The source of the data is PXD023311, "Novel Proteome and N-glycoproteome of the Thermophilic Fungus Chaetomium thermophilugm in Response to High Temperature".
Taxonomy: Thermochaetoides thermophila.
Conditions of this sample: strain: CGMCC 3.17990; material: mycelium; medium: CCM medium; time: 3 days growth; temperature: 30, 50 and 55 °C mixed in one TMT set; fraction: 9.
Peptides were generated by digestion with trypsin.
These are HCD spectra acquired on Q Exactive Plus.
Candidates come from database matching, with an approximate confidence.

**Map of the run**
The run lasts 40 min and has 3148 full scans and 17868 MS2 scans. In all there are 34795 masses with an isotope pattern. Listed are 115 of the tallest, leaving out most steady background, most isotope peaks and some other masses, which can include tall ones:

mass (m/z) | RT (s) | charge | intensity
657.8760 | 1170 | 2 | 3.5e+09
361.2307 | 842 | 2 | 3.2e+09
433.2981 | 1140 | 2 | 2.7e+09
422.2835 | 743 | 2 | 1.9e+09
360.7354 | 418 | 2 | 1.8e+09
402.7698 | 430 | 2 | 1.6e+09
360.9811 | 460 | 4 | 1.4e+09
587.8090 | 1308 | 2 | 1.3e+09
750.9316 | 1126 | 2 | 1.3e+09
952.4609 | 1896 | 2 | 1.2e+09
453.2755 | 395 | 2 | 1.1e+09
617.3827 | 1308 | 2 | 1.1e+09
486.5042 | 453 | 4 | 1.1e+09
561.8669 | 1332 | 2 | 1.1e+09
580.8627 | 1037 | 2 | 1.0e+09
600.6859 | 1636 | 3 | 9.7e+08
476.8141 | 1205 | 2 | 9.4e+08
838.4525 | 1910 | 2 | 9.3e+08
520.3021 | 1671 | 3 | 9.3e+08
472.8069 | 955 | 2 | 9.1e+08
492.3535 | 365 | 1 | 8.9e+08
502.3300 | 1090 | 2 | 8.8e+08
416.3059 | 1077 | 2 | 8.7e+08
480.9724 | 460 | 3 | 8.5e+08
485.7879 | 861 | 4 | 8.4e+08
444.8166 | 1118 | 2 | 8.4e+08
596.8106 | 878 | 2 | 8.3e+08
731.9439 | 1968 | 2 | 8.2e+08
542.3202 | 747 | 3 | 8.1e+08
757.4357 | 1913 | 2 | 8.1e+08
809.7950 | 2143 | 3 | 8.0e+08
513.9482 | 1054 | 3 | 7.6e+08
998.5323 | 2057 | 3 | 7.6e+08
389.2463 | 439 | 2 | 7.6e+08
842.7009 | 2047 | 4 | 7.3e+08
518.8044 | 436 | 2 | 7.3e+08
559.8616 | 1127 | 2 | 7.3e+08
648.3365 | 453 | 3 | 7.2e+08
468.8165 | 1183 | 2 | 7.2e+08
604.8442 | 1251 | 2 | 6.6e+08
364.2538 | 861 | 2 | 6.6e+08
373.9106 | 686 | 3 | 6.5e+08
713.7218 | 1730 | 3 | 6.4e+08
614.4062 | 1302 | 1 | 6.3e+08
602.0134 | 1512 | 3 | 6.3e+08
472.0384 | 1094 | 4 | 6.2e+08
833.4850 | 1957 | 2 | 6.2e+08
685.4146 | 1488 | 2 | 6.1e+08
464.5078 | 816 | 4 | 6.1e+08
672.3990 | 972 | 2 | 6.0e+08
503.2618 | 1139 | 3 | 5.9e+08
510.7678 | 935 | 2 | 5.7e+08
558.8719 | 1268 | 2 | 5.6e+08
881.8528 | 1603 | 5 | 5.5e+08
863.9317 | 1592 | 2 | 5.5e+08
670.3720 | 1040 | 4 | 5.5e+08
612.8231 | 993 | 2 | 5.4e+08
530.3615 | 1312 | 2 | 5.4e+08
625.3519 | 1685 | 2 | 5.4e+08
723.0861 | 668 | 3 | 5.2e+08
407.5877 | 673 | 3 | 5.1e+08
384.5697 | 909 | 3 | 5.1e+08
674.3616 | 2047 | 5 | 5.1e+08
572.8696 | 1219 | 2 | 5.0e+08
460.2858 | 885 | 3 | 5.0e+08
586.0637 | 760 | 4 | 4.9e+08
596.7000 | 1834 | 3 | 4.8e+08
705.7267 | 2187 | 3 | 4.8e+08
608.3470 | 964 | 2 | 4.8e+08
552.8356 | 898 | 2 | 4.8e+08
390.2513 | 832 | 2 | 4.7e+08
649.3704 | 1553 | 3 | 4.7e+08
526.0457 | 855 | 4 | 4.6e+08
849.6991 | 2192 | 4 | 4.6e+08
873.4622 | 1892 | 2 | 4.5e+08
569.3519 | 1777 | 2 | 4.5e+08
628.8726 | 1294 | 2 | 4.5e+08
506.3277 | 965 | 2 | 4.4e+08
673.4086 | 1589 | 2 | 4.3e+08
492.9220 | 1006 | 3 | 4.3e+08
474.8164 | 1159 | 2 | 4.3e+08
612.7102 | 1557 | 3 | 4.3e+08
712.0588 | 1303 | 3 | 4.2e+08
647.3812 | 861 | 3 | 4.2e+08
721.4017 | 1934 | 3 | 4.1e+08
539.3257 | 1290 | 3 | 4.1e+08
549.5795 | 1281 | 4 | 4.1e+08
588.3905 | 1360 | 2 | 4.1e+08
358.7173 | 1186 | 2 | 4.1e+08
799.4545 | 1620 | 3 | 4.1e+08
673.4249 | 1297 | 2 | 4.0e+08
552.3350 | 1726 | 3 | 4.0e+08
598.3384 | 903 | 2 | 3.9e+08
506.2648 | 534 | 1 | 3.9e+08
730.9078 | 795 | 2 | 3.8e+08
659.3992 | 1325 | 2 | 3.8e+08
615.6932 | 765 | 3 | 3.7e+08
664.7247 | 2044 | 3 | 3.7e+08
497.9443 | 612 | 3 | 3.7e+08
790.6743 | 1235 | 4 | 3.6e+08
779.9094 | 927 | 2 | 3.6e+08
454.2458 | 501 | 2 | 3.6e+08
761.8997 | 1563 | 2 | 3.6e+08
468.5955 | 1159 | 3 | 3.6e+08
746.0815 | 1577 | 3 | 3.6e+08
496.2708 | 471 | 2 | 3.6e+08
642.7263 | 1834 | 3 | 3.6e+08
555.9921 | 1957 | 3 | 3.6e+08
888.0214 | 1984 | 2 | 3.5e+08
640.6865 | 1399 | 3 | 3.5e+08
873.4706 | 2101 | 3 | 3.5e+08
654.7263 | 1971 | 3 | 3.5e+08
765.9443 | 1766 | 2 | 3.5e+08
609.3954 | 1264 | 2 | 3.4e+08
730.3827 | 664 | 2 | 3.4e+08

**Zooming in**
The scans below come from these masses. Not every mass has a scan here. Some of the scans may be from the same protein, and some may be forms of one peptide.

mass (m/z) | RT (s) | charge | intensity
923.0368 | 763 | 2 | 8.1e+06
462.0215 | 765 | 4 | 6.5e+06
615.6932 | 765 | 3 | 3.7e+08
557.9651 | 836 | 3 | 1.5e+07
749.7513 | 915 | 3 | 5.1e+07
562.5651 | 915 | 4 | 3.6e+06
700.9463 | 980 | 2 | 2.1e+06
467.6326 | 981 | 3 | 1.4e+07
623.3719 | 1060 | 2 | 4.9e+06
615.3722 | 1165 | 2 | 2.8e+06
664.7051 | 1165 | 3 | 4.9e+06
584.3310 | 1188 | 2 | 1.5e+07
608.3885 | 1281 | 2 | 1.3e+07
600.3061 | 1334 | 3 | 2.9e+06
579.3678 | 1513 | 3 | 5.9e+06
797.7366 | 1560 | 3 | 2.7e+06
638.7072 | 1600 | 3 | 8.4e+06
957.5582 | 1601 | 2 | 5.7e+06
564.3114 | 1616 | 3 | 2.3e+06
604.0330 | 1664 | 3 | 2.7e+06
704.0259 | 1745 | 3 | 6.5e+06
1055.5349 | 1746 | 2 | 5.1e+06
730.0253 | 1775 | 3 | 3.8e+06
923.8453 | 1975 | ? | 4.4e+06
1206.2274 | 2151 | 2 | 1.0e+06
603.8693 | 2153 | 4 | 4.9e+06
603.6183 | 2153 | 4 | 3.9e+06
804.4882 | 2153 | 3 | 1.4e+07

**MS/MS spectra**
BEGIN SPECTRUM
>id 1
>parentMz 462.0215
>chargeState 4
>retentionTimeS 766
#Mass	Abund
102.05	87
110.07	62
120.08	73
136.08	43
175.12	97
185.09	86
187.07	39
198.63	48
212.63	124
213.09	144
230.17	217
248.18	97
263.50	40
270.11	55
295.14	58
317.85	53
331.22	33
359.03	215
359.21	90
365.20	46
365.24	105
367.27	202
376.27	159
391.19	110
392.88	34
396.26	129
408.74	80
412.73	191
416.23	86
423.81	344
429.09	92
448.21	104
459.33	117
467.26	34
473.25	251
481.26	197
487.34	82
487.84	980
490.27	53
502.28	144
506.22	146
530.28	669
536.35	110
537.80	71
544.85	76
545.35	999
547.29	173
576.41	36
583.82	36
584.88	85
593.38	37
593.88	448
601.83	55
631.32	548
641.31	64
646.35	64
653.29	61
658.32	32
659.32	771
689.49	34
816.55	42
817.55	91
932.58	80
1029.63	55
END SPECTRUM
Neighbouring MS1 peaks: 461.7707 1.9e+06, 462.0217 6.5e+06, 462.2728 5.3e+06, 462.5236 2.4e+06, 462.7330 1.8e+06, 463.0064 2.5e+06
Possible peptides: {"[TMT6plex]-EGGGEPDGALK[TMT6plex]K[TMT6plex]": 0.99}
Fragment matches: y6 2+ at 545.35, y5 2+ at 487.84, b5 at 659.32, b4 at 530.28, a5 at 631.32, y7 2+ at 593.88, y3 2+ at 423.81, b3 at 473.25, tag ion at 230.17, y2 2+ at 367.27, y1 at 376.27, a4 at 502.28, int(PD) at 213.09, y7 3+ at 396.26, y4 2+ at 459.33, y6-H2O 2+ at 536.35, b1 at 359.21, Imm-E at 102.05, int(PD-CO) at 185.09, b2 at 416.23, y7-H2O 2+ at 584.88, b5-H2O at 641.31, int(PDG) at 270.11, int(GE) at 187.07, a1 at 331.22

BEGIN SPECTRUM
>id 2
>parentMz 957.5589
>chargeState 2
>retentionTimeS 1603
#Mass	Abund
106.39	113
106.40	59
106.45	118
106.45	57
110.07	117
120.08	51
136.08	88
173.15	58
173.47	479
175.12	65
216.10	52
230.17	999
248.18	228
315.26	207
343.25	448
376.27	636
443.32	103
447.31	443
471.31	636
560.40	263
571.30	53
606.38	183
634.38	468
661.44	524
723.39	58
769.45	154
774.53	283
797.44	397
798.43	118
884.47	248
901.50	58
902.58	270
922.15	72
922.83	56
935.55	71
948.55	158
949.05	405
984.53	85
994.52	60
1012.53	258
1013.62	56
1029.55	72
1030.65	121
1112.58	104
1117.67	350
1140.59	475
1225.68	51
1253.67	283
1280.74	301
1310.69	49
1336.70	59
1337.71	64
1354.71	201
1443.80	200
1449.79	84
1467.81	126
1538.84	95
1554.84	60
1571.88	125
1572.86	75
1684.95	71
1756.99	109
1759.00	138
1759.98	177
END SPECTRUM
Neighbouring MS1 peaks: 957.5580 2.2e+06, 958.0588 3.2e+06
Possible peptides: {"[TMT6plex]-LQYYSQQITLAK[TMT6plex]": 0.99}
Fragment matches: tag ion at 230.17, y1 at 376.27, b2 at 471.31, y4 at 661.44, b7 at 1140.59, b3 at 634.38, b1 at 343.25, y2 at 447.31, prec-NH3 2+ at 949.05, b4 at 797.44, y8 at 1117.67, y9 at 1280.74, y5 at 774.53, b8 at 1253.67, y6 at 902.58, y3 at 560.40, b6 at 1012.53, b5 at 884.47, a1 at 315.26, b9 at 1354.71, y10 at 1443.80, a3 at 606.38, prec-H2O 2+ at 948.55, a4 at 769.45, b10 at 1467.81, y7 at 1030.65, a2 at 443.32, b11 at 1538.84, Imm-Y at 136.08, a6 at 984.53, b10-H2O at 1449.79, b9-H2O 13C at 1337.71, y11-NH3 at 1554.84, b6-H2O at 994.52, b9-H2O at 1336.70, y7-NH3 at 1013.62, int(SQ) at 216.10, a8 at 1225.68

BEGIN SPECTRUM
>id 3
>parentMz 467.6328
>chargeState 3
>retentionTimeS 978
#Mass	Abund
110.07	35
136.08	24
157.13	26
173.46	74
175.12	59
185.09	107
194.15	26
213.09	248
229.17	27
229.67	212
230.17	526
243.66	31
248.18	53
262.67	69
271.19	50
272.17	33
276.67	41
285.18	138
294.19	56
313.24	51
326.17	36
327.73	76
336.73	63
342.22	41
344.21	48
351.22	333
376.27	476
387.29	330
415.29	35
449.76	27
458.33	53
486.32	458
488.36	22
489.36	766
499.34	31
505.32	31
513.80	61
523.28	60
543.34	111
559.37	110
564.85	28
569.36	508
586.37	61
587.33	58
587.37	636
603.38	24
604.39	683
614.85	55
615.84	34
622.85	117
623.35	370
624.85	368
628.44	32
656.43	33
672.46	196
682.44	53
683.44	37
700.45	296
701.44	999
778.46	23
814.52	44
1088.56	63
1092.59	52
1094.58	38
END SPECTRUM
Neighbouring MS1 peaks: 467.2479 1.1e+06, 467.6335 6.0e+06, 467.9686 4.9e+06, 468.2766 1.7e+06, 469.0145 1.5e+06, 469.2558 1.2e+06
Possible peptides: {"GK[TMT6plex]ATLPDLK[TMT6plex]": 0.99}
Fragment matches: y4 at 701.44, y2 at 489.36, y3 at 604.39, b4 at 587.37, tag ion at 230.17, b4-H2O at 569.36, y1 at 376.27, b3 at 486.32, y4 2+ at 351.22, a2 at 387.29, b5 at 700.45, int(PD) at 213.09, a5 at 672.46, b4-H2O 2+ at 285.18, a4 at 559.37, int(PD-CO) at 185.09, y3-H2O at 586.37, b4 2+ at 294.19, a3 at 458.33, b5-H2O at 682.44, y5 at 814.52, b5-NH3 2+ at 342.22, int(LPD) at 326.17, b2 at 415.29, b3 2+ at 243.66

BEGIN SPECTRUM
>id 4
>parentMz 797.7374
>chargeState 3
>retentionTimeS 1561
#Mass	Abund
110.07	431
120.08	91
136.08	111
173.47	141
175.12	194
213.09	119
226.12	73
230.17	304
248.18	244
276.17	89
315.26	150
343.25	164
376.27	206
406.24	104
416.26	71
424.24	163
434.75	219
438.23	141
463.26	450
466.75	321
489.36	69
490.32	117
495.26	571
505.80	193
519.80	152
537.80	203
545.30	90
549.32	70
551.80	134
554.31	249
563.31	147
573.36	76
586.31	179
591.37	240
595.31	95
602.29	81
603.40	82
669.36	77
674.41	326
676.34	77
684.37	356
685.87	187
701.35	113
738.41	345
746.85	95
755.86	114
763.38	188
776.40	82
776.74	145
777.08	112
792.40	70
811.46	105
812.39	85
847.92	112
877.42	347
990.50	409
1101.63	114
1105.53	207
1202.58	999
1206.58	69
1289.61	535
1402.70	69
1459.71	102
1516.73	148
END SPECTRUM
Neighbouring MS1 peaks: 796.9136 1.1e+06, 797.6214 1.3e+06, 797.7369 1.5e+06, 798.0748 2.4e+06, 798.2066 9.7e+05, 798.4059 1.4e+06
Possible peptides: {"[TMT6plex]-IFTM[Oxidation]HGGLSPDLNSMEQIR": 0.99}
Fragment matches: y10 at 1202.58, b7 2+ at 495.26, y11 at 1289.61, Imm-H at 110.07, y8 at 990.50, y7 at 877.42, b4 at 738.41, b4-CH4SO at 674.41, b6 2+ at 466.75, tag ion at 230.17, b3 at 591.37, y9 at 1105.53, y1 at 175.12, y6 at 763.38, b9-H2O 2+ at 586.31, b1 at 343.25, a1 at 315.26, y14 at 1516.73, prec-CH4SO 3+ 13C at 776.74, b5 2+ at 438.23, b8 2+ at 551.80, int(PD) at 213.09, b2 at 490.32, b11 2+ at 701.35, b5-CH4SO at 811.46, y13 at 1459.71, b9 2+ at 595.31, Imm-F at 120.08, y4 at 545.30, prec-CH4SO 3+ at 776.40, y5 at 676.34, b3-H2O at 573.36, y3 at 416.26, y12 at 1402.70

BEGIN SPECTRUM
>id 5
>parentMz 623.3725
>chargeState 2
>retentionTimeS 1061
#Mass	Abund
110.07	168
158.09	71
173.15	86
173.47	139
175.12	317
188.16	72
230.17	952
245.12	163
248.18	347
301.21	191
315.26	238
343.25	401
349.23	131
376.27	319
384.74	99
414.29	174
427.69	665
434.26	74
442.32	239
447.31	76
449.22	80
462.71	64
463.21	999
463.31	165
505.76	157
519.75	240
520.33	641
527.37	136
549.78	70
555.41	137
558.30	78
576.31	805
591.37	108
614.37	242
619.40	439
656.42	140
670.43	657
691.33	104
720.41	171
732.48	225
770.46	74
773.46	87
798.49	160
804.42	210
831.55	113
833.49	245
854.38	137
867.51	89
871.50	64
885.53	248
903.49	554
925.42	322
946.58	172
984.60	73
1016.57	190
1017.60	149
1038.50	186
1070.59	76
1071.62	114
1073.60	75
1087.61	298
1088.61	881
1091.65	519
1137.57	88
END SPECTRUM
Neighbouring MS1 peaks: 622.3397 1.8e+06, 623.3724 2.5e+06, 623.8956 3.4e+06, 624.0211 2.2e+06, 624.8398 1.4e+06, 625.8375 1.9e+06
Possible peptides: {"[TMT6plex]-IVIDQSVSR": 0.99}
Fragment matches: tag ion at 230.17, y5 at 576.31, b4 at 670.43, y8 at 903.49, b1 at 343.25, y1 at 175.12, b6 at 885.53, prec-H2O 2+ at 614.37, b2 at 442.32, a1 at 315.26, y7 at 804.42, y2-NH3 at 245.12, b5 at 798.49, b3 at 555.41, b8 at 1071.62, y6 at 691.33, b6-H2O at 867.51, y5-H2O at 558.30, b7 at 984.60, y1-NH3 at 158.09

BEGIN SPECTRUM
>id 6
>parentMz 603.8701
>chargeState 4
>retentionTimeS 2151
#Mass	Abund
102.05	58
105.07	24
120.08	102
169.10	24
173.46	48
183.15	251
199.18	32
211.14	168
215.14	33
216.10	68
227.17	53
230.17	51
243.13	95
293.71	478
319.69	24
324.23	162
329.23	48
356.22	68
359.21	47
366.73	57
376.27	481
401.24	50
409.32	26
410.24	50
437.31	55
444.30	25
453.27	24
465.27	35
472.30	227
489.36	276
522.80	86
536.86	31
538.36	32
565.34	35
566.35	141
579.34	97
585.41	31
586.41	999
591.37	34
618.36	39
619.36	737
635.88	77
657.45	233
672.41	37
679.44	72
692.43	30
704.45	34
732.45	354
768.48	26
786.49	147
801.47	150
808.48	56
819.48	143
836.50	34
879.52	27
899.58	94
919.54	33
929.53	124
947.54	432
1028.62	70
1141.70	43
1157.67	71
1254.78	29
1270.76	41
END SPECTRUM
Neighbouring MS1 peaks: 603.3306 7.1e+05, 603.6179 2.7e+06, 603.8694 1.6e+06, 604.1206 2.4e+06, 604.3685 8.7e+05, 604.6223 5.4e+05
Possible peptides: {"[TMT6plex]-EIFISQPILLELEAPIK[TMT6plex] with an M+1 precursor": 0.99}
Fragment matches: y3 at 586.41, b3 at 619.36, y1 at 376.27, y3 2+ at 293.71, b6 at 947.54, b4 at 732.45, y2 at 489.36, int(PI-CO) at 183.15, y4 at 657.45, b2 at 472.30, int(PI) at 211.14, int(PIL) at 324.23, b5-H2O at 801.47, y5 at 786.49, b5 at 819.48, int(PILLE) at 566.35, b6-H2O at 929.53, Imm-F at 120.08, int(LE) at 243.13, y6 at 899.58, int(PILLEL) at 679.44, b8 at 1157.67, y7 at 1028.62, int(LLE) at 356.22, int(SQ) at 216.10, Imm-E at 102.05, int(PILL) at 437.31, int(IL) at 227.17, tag ion at 230.17, y4 2+ at 329.23, b1 at 359.21, y8 at 1141.70, b9 at 1270.76, a4 at 704.45, a3 at 591.37, int(LE-CO) at 215.14, a6 at 919.54, int(IL-CO) at 199.18, y9 at 1254.78, y5-H2O at 768.48, a2 at 444.30, int(AP) at 169.10

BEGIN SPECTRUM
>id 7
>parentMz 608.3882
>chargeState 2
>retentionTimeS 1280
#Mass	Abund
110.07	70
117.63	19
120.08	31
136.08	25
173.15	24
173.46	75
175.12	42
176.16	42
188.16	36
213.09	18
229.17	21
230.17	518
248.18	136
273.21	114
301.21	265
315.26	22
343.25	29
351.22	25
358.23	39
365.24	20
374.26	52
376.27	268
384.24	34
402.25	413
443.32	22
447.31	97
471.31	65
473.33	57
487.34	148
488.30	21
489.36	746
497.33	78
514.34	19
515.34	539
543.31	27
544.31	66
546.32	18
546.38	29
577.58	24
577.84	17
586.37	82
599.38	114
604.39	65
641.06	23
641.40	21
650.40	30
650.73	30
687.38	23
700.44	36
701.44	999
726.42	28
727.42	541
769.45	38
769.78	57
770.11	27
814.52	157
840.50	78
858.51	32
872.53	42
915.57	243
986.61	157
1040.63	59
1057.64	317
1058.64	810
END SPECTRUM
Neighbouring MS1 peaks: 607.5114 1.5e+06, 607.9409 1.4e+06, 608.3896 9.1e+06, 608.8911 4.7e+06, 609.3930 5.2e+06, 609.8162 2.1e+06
Compared with scan 3, this peptide measures about 185.11 Da lighter. Shared peaks include scan 3's y1, y2, y3, y4, y4 2+ and y5. Shifted by that mass: scan 3's b3 to 301.21 (b1 here), b4 to 402.25 (b2 here), b5 to 515.34 (b3 here).
Possible peptides: {"[TMT6plex]-ATLPDLK[TMT6plex]": 0.99}
Fragment matches: y4 at 701.44, y2 at 489.36, b5 at 727.42, b3 at 515.34, tag ion at 230.17, b2 at 402.25, y1 at 376.27, b1 at 301.21, y6 at 915.57, y5 at 814.52, a3 at 487.34, a1 at 273.21, prec-H2O 2+ at 599.38, y3-H2O at 586.37, b3-H2O at 497.33, b6 at 840.50, y3 at 604.39, a2 at 374.26, b2-H2O at 384.24, y4 2+ at 351.22, int(PD) at 213.09

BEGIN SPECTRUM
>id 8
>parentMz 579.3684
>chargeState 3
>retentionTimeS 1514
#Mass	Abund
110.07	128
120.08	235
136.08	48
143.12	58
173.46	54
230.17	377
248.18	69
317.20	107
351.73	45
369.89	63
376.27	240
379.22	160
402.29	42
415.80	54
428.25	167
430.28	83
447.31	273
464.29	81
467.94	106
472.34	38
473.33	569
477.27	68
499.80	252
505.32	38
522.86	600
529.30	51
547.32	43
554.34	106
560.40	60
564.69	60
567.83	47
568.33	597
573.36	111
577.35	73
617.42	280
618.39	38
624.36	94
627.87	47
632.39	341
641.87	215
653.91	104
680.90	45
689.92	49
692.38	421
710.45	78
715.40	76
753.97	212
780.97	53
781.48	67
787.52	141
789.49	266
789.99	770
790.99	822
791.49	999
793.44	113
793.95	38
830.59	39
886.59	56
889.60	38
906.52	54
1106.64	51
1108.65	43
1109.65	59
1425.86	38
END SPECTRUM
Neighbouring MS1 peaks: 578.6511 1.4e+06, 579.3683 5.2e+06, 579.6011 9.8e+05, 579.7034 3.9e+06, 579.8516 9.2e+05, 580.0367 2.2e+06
Possible peptides: {"[TMT6plex]-SIFDTLK[TMT6plex]PK[TMT6plex]": 0.99}
Fragment matches: y5 2+ at 522.86, y2 at 473.33, b4 at 692.38, tag ion at 230.17, b7 2+ at 632.39, y1 at 376.27, Imm-F at 120.08, b5 at 793.44, prec-H2O 3+ at 573.36, b1 at 317.20, y7 2+ at 653.91, b2 at 430.28, y8 2+ at 710.45, b3 at 577.35, b6 at 906.52, y3 2+ at 415.80, a2 at 402.29, y3 at 830.59, y4 2+ at 472.34
Looks chimeric with: [TMT6plex]-K[TMT6plex]NPEAHFFVGLGLAK[TMT6plex], charge 4, m/z 579.60; its peaks: y2 at 447.31, y3 at 560.40, y4 at 617.42, y6 at 787.52, y7 at 886.59

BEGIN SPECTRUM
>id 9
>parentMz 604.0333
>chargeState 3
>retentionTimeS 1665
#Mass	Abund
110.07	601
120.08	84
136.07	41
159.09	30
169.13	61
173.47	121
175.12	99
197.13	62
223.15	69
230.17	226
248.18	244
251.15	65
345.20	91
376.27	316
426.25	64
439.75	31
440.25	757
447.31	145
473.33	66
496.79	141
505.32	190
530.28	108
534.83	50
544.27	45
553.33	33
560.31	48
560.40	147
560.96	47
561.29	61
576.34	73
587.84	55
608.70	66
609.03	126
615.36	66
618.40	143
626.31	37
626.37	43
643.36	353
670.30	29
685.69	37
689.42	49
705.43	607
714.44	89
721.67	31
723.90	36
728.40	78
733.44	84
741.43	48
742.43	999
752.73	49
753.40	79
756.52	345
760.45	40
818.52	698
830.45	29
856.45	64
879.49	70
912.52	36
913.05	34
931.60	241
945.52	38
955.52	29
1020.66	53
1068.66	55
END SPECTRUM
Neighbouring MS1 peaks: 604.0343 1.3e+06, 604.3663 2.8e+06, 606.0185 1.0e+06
Possible peptides: {"[TMT6plex]-N[Deamidated]ANLVHIISLEK[TMT6plex]": 0.95}
Fragment matches: b5 at 742.43, b6 2+ at 440.25, y5 at 818.52, y4 at 705.43, Imm-H at 110.07, b4 at 643.36, y1 at 376.27, y6 at 931.60, tag ion at 230.17, y2 at 505.32, y3 at 618.40, b7 2+ at 496.79, b3 at 530.28, b1 at 345.20, a5 at 714.44, b6 at 879.49, int(HI-CO) at 223.15, a4 at 615.36, int(HI) at 251.15, b9-H2O 2+ at 587.84, y7 at 1068.66, y7 2+ at 534.83, y10-NH3 2+ at 689.42, b8 2+ at 553.33

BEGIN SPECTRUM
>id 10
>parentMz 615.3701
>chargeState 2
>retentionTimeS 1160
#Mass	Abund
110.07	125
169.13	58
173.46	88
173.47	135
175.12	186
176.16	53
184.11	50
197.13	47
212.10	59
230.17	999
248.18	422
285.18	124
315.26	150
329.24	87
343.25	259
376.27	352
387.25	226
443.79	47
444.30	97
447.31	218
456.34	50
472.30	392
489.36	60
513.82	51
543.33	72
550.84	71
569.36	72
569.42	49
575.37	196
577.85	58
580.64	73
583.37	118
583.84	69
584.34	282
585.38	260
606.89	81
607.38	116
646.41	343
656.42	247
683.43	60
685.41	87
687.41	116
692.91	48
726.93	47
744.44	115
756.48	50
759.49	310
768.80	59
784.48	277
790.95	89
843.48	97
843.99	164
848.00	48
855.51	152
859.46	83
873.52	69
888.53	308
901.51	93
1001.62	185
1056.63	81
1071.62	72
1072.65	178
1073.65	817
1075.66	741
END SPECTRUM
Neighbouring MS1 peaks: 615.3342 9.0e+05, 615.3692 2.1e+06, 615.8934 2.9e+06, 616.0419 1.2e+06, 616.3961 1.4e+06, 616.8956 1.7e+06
Possible peptides: {"[TMT6plex]-VVDAAVTIGR": 0.55, "other": 0.45}
Fragment matches: tag ion at 230.17, b6 at 784.48, y1 at 175.12, y7 at 687.41, y9 at 901.51, b5 at 685.41, b1 at 329.24, b3 at 543.33, a6 at 756.48

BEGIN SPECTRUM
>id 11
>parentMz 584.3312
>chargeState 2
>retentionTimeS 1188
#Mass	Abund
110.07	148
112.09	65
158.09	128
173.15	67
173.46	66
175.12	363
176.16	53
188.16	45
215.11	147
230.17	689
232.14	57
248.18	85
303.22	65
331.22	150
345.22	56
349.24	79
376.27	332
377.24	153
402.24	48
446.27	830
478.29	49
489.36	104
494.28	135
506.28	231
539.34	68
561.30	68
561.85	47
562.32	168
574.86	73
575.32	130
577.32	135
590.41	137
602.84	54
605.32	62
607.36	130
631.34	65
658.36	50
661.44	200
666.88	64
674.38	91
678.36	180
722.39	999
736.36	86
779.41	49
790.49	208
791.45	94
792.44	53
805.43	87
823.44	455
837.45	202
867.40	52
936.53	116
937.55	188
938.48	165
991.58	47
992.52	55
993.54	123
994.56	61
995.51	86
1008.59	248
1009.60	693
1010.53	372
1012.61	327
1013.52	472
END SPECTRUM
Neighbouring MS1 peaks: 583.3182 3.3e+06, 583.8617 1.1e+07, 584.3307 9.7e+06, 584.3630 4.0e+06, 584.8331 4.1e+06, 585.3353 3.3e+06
Possible peptides: {"[TMT6plex]-TYLDTIGR": 0.99}
Fragment matches: b4 at 722.39, y4 at 446.27, tag ion at 230.17, b5 at 823.44, y1 at 175.12, y7 at 837.45, b1 at 331.22, y2-NH3 at 215.11, b2 at 494.28, prec-H2O 2+ at 575.32, b3 at 607.36, y1-NH3 at 158.09, b7 at 993.54, b6 at 936.53, y6 at 674.38, b5-H2O at 805.43, y5 at 561.30, Imm-R-NH3 at 112.09, a1 at 303.22, y2 at 232.14, y3 at 345.22

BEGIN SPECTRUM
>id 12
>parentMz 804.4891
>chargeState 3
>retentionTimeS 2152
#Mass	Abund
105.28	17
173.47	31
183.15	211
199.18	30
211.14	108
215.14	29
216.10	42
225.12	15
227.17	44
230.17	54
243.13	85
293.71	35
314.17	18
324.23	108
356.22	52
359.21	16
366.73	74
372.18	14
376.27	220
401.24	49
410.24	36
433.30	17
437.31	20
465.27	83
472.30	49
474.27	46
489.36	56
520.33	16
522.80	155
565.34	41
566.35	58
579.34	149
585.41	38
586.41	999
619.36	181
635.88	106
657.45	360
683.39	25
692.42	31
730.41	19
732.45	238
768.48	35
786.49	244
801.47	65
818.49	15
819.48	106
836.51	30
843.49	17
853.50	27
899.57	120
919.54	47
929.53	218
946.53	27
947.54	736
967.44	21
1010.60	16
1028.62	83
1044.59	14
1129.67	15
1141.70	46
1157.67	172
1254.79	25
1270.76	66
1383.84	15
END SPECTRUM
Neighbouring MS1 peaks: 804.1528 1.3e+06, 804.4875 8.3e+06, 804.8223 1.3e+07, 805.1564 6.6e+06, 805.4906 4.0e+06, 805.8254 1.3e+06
Possible peptides: {"[TMT6plex]-EIFISQPILLELEAPIK[TMT6plex]": 0.99}
Fragment matches: y3 at 586.41, b6 at 947.54, y4 at 657.45, y5 at 786.49, b4 at 732.45, y1 at 376.27, b6-H2O at 929.53, int(PI-CO) at 183.15, b3 at 619.36, b8 at 1157.67, y6 at 899.57, int(PIL) at 324.23, int(PI) at 211.14, b5 at 819.48, int(LE) at 243.13, y7 at 1028.62, b9 at 1270.76, b5-H2O at 801.47, int(PILLE) at 566.35, y2 at 489.36, tag ion at 230.17, int(LLE) at 356.22, b2 at 472.30, a6 at 919.54, y8 at 1141.70, int(IL) at 227.17, int(SQ) at 216.10, y5-H2O at 768.48, y3 2+ at 293.71, int(IL-CO) at 199.18, int(LE-CO) at 215.14, y9 at 1254.79, int(PILL) at 437.31, int(LEA) at 314.17, y7-H2O at 1010.60, b1 at 359.21, b10 at 1383.84, int(LE-H2O) at 225.12, a8 at 1129.67, int(ELE) at 372.18, b7 at 1044.59

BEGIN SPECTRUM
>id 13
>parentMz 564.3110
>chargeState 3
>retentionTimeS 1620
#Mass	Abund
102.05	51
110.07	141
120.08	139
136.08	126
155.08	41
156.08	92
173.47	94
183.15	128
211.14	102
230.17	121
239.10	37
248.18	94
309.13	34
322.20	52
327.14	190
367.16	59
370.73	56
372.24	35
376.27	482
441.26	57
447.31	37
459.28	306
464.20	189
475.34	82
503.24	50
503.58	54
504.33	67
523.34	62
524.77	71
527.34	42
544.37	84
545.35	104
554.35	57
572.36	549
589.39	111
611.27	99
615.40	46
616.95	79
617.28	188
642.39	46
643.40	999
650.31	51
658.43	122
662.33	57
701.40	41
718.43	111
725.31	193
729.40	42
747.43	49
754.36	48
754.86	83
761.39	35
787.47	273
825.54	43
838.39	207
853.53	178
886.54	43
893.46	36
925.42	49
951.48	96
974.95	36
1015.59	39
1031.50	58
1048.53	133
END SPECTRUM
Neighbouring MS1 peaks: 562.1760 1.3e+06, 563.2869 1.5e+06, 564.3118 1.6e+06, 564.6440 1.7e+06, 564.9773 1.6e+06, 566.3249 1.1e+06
Possible peptides: {"[TMT6plex]-AASLAPLLNFHGGGH": 0.99}
Fragment matches: b5 at 643.40, b4 at 572.36, b3 at 459.28, y8 at 838.39, y7 at 725.31, y4 at 327.14, y5 at 464.20, b7 at 853.53, Imm-H at 110.07, Imm-F at 120.08, y10 at 1048.53, int(PL-CO) at 183.15, tag ion at 230.17, int(PL) at 211.14, y6 at 611.27, y9 at 951.48, y1 at 156.08, a4 at 544.37, y10 2+ at 524.77, y10-NH3 at 1031.50, b4-H2O at 554.35, b3-H2O at 441.26, a5 at 615.40, a7 at 825.54, b2 at 372.24, y4-H2O at 309.13

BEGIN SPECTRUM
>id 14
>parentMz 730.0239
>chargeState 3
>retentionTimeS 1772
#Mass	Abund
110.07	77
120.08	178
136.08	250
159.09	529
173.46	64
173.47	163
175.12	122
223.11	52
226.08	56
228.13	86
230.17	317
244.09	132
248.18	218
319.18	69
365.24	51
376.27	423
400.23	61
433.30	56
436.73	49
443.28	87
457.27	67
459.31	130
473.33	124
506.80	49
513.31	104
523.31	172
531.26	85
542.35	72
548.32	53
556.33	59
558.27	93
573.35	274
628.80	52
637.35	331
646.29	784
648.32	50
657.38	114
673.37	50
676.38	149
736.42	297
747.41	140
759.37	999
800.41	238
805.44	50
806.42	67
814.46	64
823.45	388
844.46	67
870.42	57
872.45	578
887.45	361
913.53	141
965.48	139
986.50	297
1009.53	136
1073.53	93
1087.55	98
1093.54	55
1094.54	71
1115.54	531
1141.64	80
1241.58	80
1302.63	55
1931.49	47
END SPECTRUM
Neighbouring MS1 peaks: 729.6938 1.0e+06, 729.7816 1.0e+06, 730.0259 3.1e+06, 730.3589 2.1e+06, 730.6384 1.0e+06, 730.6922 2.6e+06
Possible peptides: {"[TMT6plex]-DADDILNEWSYNM[Oxidation]K[TMT6plex]": 0.99}
Fragment matches: b5 at 759.37, b4 at 646.29, b6 at 872.45, b8 at 1115.54, Imm-W at 159.09, y1 at 376.27, y5-CH4SO at 823.45, y5 at 887.45, y3 at 637.35, tag ion at 230.17, b7 at 986.50, y4-CH4SO at 736.42, y3-CH4SO at 573.35, Imm-Y at 136.08, y4 at 800.41, y2 at 523.31, y6-CH4SO at 1009.53, int(NE) at 244.09, y2-CH4SO at 459.31, a8 at 1087.55, y6 at 1073.53, int(LN) at 228.13, b3 at 531.26, prec 2+ at 1094.54, y3 2+ at 319.18, a6 at 844.46, y5-NH3 at 870.42, int(NE-H2O) at 226.08

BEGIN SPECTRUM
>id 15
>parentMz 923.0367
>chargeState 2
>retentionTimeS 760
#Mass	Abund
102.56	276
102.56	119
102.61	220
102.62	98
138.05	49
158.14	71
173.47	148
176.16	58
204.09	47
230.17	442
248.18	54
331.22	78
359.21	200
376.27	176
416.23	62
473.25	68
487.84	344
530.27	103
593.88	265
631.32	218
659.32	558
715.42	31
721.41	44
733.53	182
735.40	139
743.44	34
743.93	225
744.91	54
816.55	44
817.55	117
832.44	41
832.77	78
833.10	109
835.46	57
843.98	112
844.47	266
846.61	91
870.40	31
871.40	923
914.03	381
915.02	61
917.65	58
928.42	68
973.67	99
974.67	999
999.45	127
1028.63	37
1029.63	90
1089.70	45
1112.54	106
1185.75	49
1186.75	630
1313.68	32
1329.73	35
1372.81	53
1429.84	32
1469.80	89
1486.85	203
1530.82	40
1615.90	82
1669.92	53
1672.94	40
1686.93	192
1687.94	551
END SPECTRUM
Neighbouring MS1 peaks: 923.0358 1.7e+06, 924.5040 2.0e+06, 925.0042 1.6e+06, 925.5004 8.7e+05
The same neutral mass as scan 1, in a different charge state and at about the same time. Recurring here: scan 1's b1, b2, b3, b4, b5, y1 and y7 2+.
Possible peptides: {"[TMT6plex]-EGGGEPDGALK[TMT6plex]K[TMT6plex]": 0.99}
Fragment matches: y5 at 974.67, b7 at 871.40, y7 at 1186.75, b5 at 659.32, tag ion at 230.17, prec-H2O 2+ at 914.03, y7 2+ at 593.88, y11 2+ at 743.93, a5 at 631.32, y11 at 1486.85, b1 at 359.21, y2 at 733.53, y1 at 376.27, b11 2+ at 735.40, b9 at 999.45, b10 at 1112.54, b4 at 530.27, y3 at 846.61, b11 at 1469.80, a1 at 331.22, b8 at 928.42, b3 at 473.25, b2 at 416.23, y4 at 917.65, y9 at 1372.81, y6 at 1089.70, y10 at 1429.84, y10 2+ at 715.42

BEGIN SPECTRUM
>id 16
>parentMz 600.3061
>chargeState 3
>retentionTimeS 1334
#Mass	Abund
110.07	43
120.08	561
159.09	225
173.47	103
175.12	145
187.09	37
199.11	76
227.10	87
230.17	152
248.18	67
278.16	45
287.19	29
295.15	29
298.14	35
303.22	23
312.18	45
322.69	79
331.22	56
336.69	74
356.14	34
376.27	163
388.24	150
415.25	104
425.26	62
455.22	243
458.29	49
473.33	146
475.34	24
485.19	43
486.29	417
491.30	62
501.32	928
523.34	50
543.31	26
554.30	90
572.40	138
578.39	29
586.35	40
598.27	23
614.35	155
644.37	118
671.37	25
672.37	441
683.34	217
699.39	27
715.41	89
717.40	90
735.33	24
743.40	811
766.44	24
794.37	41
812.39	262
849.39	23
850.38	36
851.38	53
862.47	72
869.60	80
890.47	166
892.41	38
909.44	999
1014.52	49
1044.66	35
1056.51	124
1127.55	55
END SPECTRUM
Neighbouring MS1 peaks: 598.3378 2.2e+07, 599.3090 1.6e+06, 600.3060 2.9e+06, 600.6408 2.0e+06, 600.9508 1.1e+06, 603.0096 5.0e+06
Possible peptides: {"[TMT6plex]-GQAWAFPEEEIHR": 0.99}
Fragment matches: y7 at 909.44, b5 at 743.40, Imm-F at 120.08, b4 at 672.37, b3 at 486.29, y6 at 812.39, y7 2+ at 455.22, Imm-W at 159.09, y5 at 683.34, b6 at 890.47, tag ion at 230.17, y1 at 175.12, y8 at 1056.51, a4 at 644.37, b2 at 415.25, y4 at 554.30, a5 at 715.41, int(PE) at 227.10, int(PE-CO) at 199.11, a6 at 862.47, y3 at 425.26, y9 at 1127.55, a3 at 458.29, y2 at 312.18, int(PEEE) at 485.19, Imm-H at 110.07, y6-H2O at 794.37, y7-NH3 at 892.41, int(PEE) at 356.14, y2-NH3 at 295.15, b1 at 287.19, int(PEEEIH) at 735.33, int(PEEEI) at 598.27

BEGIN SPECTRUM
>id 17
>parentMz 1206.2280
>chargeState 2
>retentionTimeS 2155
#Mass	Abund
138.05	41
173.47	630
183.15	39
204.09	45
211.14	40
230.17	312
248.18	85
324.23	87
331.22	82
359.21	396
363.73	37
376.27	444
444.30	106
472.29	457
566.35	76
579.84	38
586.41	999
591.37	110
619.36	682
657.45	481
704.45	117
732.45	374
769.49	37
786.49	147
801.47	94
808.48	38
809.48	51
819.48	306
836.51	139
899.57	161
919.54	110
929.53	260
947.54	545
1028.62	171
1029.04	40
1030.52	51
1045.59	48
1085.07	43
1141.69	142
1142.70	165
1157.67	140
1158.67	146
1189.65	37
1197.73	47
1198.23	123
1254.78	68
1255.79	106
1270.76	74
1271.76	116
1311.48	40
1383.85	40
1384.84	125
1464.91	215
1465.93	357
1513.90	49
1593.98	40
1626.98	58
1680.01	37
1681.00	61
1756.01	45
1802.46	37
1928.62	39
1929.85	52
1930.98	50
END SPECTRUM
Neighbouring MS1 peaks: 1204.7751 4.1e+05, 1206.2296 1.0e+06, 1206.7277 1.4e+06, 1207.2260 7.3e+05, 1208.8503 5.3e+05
The same neutral mass as scan 12, at another charge and at about the same time. Recurring here: that scan's y1, y3, y4, y5, y6, y7, y8 and y9.
Possible peptides: {"[TMT6plex]-EIFISQPILLELEAPIK[TMT6plex]": 0.99}
Fragment matches: y3 at 586.41, b3 at 619.36, b6 at 947.54, y4 at 657.45, b2 at 472.29, y1 at 376.27, b1 at 359.21, b4 at 732.45, y11 13C at 1465.93, tag ion at 230.17, b5 at 819.48, b6-H2O at 929.53, y11 at 1464.91, y7 at 1028.62, y8 13C at 1142.70, y6 at 899.57, y5 at 786.49, b8 13C at 1158.67, y8 at 1141.69, b8 at 1157.67, a4 at 704.45, b9 13C at 1271.76, a6 at 919.54, a3 at 591.37, a2 at 444.30, b5-H2O at 801.47, int(PIL) at 324.23, a1 at 331.22, int(PILLE) at 566.35, b9 at 1270.76, y9 at 1254.78, y13 13C at 1681.00, b10 at 1383.85, int(PI) at 211.14, int(PI-CO) at 183.15, y13 at 1680.01

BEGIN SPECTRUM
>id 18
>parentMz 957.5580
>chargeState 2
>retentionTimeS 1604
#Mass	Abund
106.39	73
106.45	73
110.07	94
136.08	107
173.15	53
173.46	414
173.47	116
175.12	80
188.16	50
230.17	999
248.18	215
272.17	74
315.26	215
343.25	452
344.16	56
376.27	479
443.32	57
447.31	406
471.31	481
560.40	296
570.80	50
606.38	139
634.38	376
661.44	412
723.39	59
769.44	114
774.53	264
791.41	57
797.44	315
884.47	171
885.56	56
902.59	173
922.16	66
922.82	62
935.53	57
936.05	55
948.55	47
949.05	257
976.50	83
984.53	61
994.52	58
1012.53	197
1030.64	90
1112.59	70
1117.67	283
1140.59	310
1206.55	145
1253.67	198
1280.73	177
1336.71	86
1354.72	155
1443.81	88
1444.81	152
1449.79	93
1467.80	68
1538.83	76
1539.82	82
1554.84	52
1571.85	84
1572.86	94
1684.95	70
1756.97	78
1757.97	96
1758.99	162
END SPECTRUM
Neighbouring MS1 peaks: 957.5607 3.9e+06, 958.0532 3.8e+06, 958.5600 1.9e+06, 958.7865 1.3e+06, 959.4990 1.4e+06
Same precursor as scan 2 and at about the same time. Recurring here: that scan's y3, y4, y5, y6, y7, y8, y9 and y10.
Possible peptides: {"[TMT6plex]-LQYYSQQITLAK[TMT6plex]": 0.99}
Fragment matches: tag ion at 230.17, b2 at 471.31, y1 at 376.27, b1 at 343.25, y4 at 661.44, y2 at 447.31, b3 at 634.38, b4 at 797.44, b7 at 1140.59, y3 at 560.40, y8 at 1117.67, y5 at 774.53, prec-NH3 2+ at 949.05, a1 at 315.26, b8 at 1253.67, b6 at 1012.53, y9 at 1280.73, y6 at 902.59, b5 at 884.47, b9 at 1354.72, y10 13C at 1444.81, a3 at 606.38, a4 at 769.44, Imm-Y at 136.08, y11 13C at 1572.86, b10-H2O at 1449.79, y7 at 1030.64, y10 at 1443.81, b9-H2O at 1336.71, y11 at 1571.85, b11 at 1538.83, a7 at 1112.59, b10 at 1467.80, a6 at 984.53, b6-H2O at 994.52, a2 at 443.32, y6-NH3 at 885.56, int(SQQ) at 344.16, y11-NH3 at 1554.84, prec-H2O 2+ at 948.55

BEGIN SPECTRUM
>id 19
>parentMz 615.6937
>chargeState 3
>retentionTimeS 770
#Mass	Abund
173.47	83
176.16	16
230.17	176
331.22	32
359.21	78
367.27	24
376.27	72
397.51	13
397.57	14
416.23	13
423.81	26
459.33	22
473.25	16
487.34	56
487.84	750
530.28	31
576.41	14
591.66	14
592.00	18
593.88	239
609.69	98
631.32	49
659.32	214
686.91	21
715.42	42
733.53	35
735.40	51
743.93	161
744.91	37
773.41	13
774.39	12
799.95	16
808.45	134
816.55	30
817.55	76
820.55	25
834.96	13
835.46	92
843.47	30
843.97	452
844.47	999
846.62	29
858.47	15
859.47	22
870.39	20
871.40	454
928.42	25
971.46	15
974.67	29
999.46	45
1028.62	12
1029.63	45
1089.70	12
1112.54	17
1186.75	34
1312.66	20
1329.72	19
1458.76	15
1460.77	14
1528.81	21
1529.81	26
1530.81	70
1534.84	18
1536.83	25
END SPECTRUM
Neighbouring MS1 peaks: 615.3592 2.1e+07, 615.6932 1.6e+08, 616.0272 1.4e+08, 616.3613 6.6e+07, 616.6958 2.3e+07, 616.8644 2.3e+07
The same neutral mass as scan 15, at another charge and at about the same time. The peaks in common include scan 15's y2, y3, y5, y6, y7, y7 2+, y10 2+ and y11 2+.
Possible peptides: {"[TMT6plex]-EGGGEPDGALK[TMT6plex]K[TMT6plex]": 0.99}
Fragment matches: y5 2+ at 487.84, b7 at 871.40, y7 2+ at 593.88, b5 at 659.32, tag ion at 230.17, y11 2+ at 743.93, prec-H2O 3+ at 609.69, b1 at 359.21, y1 at 376.27, b11 2+ at 735.40, a5 at 631.32, b9 at 999.46, y10 2+ at 715.42, y2 at 733.53, y7 at 1186.75, a1 at 331.22, b4 at 530.28, y5 at 974.67, y3 at 846.62, y3 2+ at 423.81, b8 at 928.42, y2 2+ at 367.27, y4 2+ at 459.33, y9 2+ at 686.91, b10 at 1112.54, b3 at 473.25, a9 at 971.46, b2 at 416.23, y6 at 1089.70

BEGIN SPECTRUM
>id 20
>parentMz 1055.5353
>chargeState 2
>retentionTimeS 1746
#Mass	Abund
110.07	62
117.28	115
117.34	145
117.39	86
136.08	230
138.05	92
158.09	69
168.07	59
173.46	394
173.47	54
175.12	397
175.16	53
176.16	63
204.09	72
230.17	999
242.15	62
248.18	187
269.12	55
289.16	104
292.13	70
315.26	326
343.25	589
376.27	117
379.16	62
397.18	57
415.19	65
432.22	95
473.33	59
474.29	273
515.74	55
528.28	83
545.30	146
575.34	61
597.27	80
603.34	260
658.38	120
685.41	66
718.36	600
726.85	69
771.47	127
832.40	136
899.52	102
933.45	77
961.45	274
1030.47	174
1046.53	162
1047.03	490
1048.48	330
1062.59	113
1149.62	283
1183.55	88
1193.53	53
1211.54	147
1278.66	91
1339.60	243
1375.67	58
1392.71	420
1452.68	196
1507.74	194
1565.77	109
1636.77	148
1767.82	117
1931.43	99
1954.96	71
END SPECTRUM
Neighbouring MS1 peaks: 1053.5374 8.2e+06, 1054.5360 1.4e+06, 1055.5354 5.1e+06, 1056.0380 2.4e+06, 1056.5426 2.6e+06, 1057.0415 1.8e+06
Possible peptides: {"[TMT6plex]-LMEDNESYQLLLQER": 0.99}
Fragment matches: tag ion at 230.17, b4 at 718.36, b1 at 343.25, prec-NH3 2+ at 1047.03, y11 at 1392.71, y1 at 175.12, b7 at 1048.48, a1 at 315.26, y9 at 1149.62, b6 at 961.45, b2 at 474.29, b3 at 603.34, b9 at 1339.60, Imm-Y at 136.08, b10 at 1452.68, y12 at 1507.74, b7-H2O at 1030.47, prec-H2O 2+ at 1046.53, y13 at 1636.77, b8 at 1211.54, y4 at 545.30, b5 at 832.40, y6 at 771.47, y5 at 658.38, y14 at 1767.82, y8 at 1062.59, b11 at 1565.77, y7 at 899.52, y3 at 432.22, y10 at 1278.66, a8 at 1183.55, y4-NH3 at 528.28, a6 at 933.45, int(YQ) at 292.13, y1-NH3 at 158.09, y3-NH3 at 415.19, int(SYQ) at 379.16, int(QL) at 242.15, a3 at 575.34, y11-NH3 at 1375.67, b8-H2O at 1193.53

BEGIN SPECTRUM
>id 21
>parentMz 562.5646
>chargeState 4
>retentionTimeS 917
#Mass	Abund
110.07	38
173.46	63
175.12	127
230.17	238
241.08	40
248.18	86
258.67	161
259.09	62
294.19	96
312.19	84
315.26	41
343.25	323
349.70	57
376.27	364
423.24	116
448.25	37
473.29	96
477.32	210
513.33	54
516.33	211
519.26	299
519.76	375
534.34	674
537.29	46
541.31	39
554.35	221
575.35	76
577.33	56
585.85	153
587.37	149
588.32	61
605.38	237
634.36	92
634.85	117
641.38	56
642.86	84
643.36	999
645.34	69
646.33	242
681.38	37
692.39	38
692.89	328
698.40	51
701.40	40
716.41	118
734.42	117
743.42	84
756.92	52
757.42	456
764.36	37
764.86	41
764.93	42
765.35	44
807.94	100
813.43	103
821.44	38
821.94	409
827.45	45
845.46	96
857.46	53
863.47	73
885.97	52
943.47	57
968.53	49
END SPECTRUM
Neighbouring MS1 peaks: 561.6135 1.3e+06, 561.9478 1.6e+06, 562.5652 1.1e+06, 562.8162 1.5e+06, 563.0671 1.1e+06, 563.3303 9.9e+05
Possible peptides: {"[TMT6plex]-LPNSGDK[TMT6plex]DVEEAGTK[TMT6plex]": 0.99}
Fragment matches: b8 2+ at 643.36, y3 at 534.34, b10 2+ at 757.42, b11 2+ at 821.94, y1 at 376.27, b9 2+ at 692.89, b1 at 343.25, tag ion at 230.17, y4 at 605.38, b3 at 554.35, y3-H2O at 516.33, y2 at 477.32, y3-H2O 2+ at 258.67, b7 2+ at 585.85, y4-H2O at 587.37, y5-H2O at 716.41, y5 at 734.42, b8-NH3 2+ at 634.85, b6 at 813.43, int(DK[TMT6plex]) at 473.29, y4-H2O 2+ at 294.19, y6-H2O at 845.46, b8-H2O 2+ at 634.36, y6 at 863.47, int(GDK[TMT6plex]D) at 645.34, int(EE) at 259.09, int(DK[TMT6plex]D) at 588.32, b7-NH3 2+ at 577.33, b4 at 641.38, b12 2+ at 857.46, b13 2+ at 885.97, b5 at 698.40, a1 at 315.26, int(K[TMT6plex]DVE) at 701.40, int(EE-H2O) at 241.08, b5-NH3 at 681.38

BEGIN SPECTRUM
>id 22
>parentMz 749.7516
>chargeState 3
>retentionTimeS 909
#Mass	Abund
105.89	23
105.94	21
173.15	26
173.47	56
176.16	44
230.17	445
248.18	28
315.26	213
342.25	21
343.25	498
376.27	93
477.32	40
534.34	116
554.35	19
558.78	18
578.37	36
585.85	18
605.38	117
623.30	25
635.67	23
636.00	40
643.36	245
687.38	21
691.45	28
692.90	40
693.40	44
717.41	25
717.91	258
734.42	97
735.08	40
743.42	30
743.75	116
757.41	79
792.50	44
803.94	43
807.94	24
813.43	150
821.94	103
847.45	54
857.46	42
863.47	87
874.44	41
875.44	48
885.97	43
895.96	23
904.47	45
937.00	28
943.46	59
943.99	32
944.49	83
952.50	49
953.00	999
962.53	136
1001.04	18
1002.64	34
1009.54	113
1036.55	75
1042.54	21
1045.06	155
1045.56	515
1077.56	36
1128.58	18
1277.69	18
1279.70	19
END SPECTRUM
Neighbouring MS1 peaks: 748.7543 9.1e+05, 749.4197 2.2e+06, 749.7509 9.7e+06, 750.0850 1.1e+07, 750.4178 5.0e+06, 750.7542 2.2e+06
The same neutral mass as scan 21, in a different charge state and at about the same time. The peaks in common include that scan's b12 2+, b13 2+, y1, y2, y3, y4, y5 and y6.
Possible peptides: {"[TMT6plex]-LPNSGDK[TMT6plex]DVEEAGTK[TMT6plex]": 0.99}
Fragment matches: y14 2+ at 953.00, b1 at 343.25, tag ion at 230.17, y9 2+ at 717.91, b8 2+ at 643.36, a1 at 315.26, b6 at 813.43, y7 at 962.53, y4 at 605.38, prec-H2O 3+ at 743.75, y3 at 534.34, b11 2+ at 821.94, y5 at 734.42, y1 at 376.27, y6 at 863.47, y14-NH3 2+ at 944.49, b10 2+ at 757.41, y12 2+ at 847.45, y13 2+ at 904.47, b9 2+ 13C at 693.40, y11 2+ at 803.94, b13 2+ at 885.97, b12 2+ at 857.46, b9 2+ at 692.90, y14 3+ 13C at 636.00, y2 at 477.32, y8 at 1077.56, y14-H2O 2+ at 943.99, y13-NH3 2+ at 895.96, y14 3+ at 635.67, b3 at 554.35, b7 2+ at 585.85

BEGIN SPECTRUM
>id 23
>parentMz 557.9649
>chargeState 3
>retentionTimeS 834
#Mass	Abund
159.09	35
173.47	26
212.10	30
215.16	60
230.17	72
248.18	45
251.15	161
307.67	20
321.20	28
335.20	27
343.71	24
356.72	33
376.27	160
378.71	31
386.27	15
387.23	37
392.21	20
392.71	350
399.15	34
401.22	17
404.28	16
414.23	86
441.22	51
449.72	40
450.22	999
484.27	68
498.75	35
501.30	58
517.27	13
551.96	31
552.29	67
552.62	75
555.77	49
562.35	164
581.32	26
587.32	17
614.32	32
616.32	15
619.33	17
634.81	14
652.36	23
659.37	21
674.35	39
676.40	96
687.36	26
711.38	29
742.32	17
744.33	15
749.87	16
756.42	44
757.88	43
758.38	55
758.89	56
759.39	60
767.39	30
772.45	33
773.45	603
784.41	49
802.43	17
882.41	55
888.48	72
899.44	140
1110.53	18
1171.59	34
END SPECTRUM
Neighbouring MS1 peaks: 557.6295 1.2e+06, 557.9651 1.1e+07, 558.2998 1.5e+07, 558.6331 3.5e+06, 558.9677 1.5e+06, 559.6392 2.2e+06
Possible peptides: {"[TMT6plex]-RDPADDPNWK[TMT6plex]": 0.99}
Fragment matches: b6 2+ at 450.22, y4 at 773.45, b5 2+ at 392.71, y2 at 562.35, b2 2+ at 251.15, y1 at 376.27, b6 at 899.44, y3 at 676.40, prec-NH3 3+ 13C at 552.62, tag ion at 230.17, y5 at 888.48, b2-NH3 at 484.27, prec-NH3 3+ at 552.29, b2 at 501.30, b6-NH3 at 882.41, b6-H2O 2+ at 441.22, b8 2+ at 555.77, b5 at 784.41, y4-NH3 at 756.42, y4 2+ at 387.23, Imm-W at 159.09, b7 2+ at 498.75, int(DPAD) at 399.15, y8 at 1171.59, prec-H2O 3+ at 551.96, y4-NH3 2+ at 378.71, b5-NH3 at 767.39, int(PN) at 212.10, b4 2+ at 335.20, b3-NH3 at 581.32, b4-NH3 at 652.36, y3-NH3 at 659.37, b8 at 1110.53, b1 at 386.27, y9-H2O 2+ at 634.81

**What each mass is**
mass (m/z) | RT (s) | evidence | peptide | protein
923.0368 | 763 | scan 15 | [TMT6plex]-EGGGEPDGALK[TMT6plex]K[TMT6plex] | Superoxide dismutase (G0S339)
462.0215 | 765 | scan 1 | [TMT6plex]-EGGGEPDGALK[TMT6plex]K[TMT6plex] | Superoxide dismutase (G0S339)
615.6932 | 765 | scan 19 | [TMT6plex]-EGGGEPDGALK[TMT6plex]K[TMT6plex] | Superoxide dismutase (G0S339)
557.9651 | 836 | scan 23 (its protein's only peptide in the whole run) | [TMT6plex]-RDPADDPNWK[TMT6plex] | SURF1-like protein (G0S1C1) (rests on one peptide)
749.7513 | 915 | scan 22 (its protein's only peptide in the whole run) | [TMT6plex]-LPNSGDK[TMT6plex]DVEEAGTK[TMT6plex] | Xanthine phosphoribosyltransferase-like protein (G0S983) (rests on one peptide)
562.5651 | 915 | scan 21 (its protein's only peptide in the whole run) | [TMT6plex]-LPNSGDK[TMT6plex]DVEEAGTK[TMT6plex] | Xanthine phosphoribosyltransferase-like protein (G0S983) (rests on one peptide)
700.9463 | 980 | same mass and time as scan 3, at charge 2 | GK[TMT6plex]ATLPDLK[TMT6plex] | Superoxide dismutase (G0S339)
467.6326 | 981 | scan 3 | GK[TMT6plex]ATLPDLK[TMT6plex] | Superoxide dismutase (G0S339)
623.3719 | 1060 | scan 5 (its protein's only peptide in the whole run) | [TMT6plex]-IVIDQSVSR | Thioesterase domain-containing protein (G0SEL5) (rests on one peptide)
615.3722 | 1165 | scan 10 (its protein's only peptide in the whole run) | [TMT6plex]-VVDAAVTIGR (uncertain) | Glutathione S-transferase-like protein (G0SHG9), if the peptide is right (rests on one peptide)
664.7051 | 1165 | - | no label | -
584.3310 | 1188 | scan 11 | [TMT6plex]-TYLDTIGR | Dolichyl-diphosphooligosaccharide--protein glycosyltransferase subunit 1 (G0SCG8)
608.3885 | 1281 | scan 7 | [TMT6plex]-ATLPDLK[TMT6plex] | Superoxide dismutase (G0S339)
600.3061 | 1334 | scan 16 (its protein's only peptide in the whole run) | [TMT6plex]-GQAWAFPEEEIHR | BHLH domain-containing protein (G0S073) (rests on one peptide)
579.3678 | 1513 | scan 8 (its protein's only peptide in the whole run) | [TMT6plex]-SIFDTLK[TMT6plex]PK[TMT6plex] | NUP159 (rests on one peptide)
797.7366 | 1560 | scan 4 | [TMT6plex]-IFTM[Oxidation]HGGLSPDLNSMEQIR | Serine/threonine-protein phosphatase (G0SHA9)
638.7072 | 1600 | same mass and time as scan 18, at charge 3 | [TMT6plex]-LQYYSQQITLAK[TMT6plex] | 26S proteasome regulatory subunit rpn5-like protein (G0S1L4)
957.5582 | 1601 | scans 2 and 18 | [TMT6plex]-LQYYSQQITLAK[TMT6plex] | 26S proteasome regulatory subunit rpn5-like protein (G0S1L4)
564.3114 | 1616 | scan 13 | [TMT6plex]-AASLAPLLNFHGGGH | Superoxide dismutase (G0S339)
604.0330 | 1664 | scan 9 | [TMT6plex]-N[Deamidated]ANLVHIISLEK[TMT6plex] | Dolichyl-diphosphooligosaccharide--protein glycosyltransferase subunit 1 (G0SCG8)
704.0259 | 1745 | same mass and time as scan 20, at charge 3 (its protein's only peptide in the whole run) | [TMT6plex]-LMEDNESYQLLLQER | Uncharacterized protein (G0SEH9) (rests on one peptide)
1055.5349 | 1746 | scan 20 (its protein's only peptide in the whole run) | [TMT6plex]-LMEDNESYQLLLQER | Uncharacterized protein (G0SEH9) (rests on one peptide)
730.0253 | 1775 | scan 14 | [TMT6plex]-DADDILNEWSYNM[Oxidation]K[TMT6plex] | 26S proteasome regulatory subunit rpn5-like protein (G0S1L4)
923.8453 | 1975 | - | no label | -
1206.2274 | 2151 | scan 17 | [TMT6plex]-EIFISQPILLELEAPIK[TMT6plex] | Serine/threonine-protein phosphatase (G0SHA9)
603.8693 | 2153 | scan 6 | [TMT6plex]-EIFISQPILLELEAPIK[TMT6plex] with an M+1 precursor | Serine/threonine-protein phosphatase (G0SHA9)
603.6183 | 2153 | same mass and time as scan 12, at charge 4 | [TMT6plex]-EIFISQPILLELEAPIK[TMT6plex] | Serine/threonine-protein phosphatase (G0SHA9)
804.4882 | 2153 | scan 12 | [TMT6plex]-EIFISQPILLELEAPIK[TMT6plex] | Serine/threonine-protein phosphatase (G0SHA9)

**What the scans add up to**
- Scans 1, 3, 7, 13, 15 and 19: 4 peptides of Superoxide dismutase (CTHT_0019550, G0S339, Chaetomium thermophilum). These scans cover residues 30-38, 87-101 and 117-128 of its 227 residues.
- Scans 2, 14 and 18: 2 peptides of 26S proteasome regulatory subunit rpn5-like protein (CTHT_0014020, G0S1L4, Chaetomium thermophilum). These scans cover residues 246-257 and 441-454 of its 493 residues.
- Scans 4, 6, 12 and 17: 2 peptides of Serine/threonine-protein phosphatase (CTHT_0069360, G0SHA9, Chaetomium thermophilum). These scans cover residues 44-60 and 169-187 of its 323 residues.
- Scans 9 and 11: 2 peptides of Dolichyl-diphosphooligosaccharide--protein glycosyltransferase subunit 1 (CTHT_0057180, G0SCG8, Chaetomium thermophilum). These scans cover residues 34-45 and 413-420 of its 487 residues.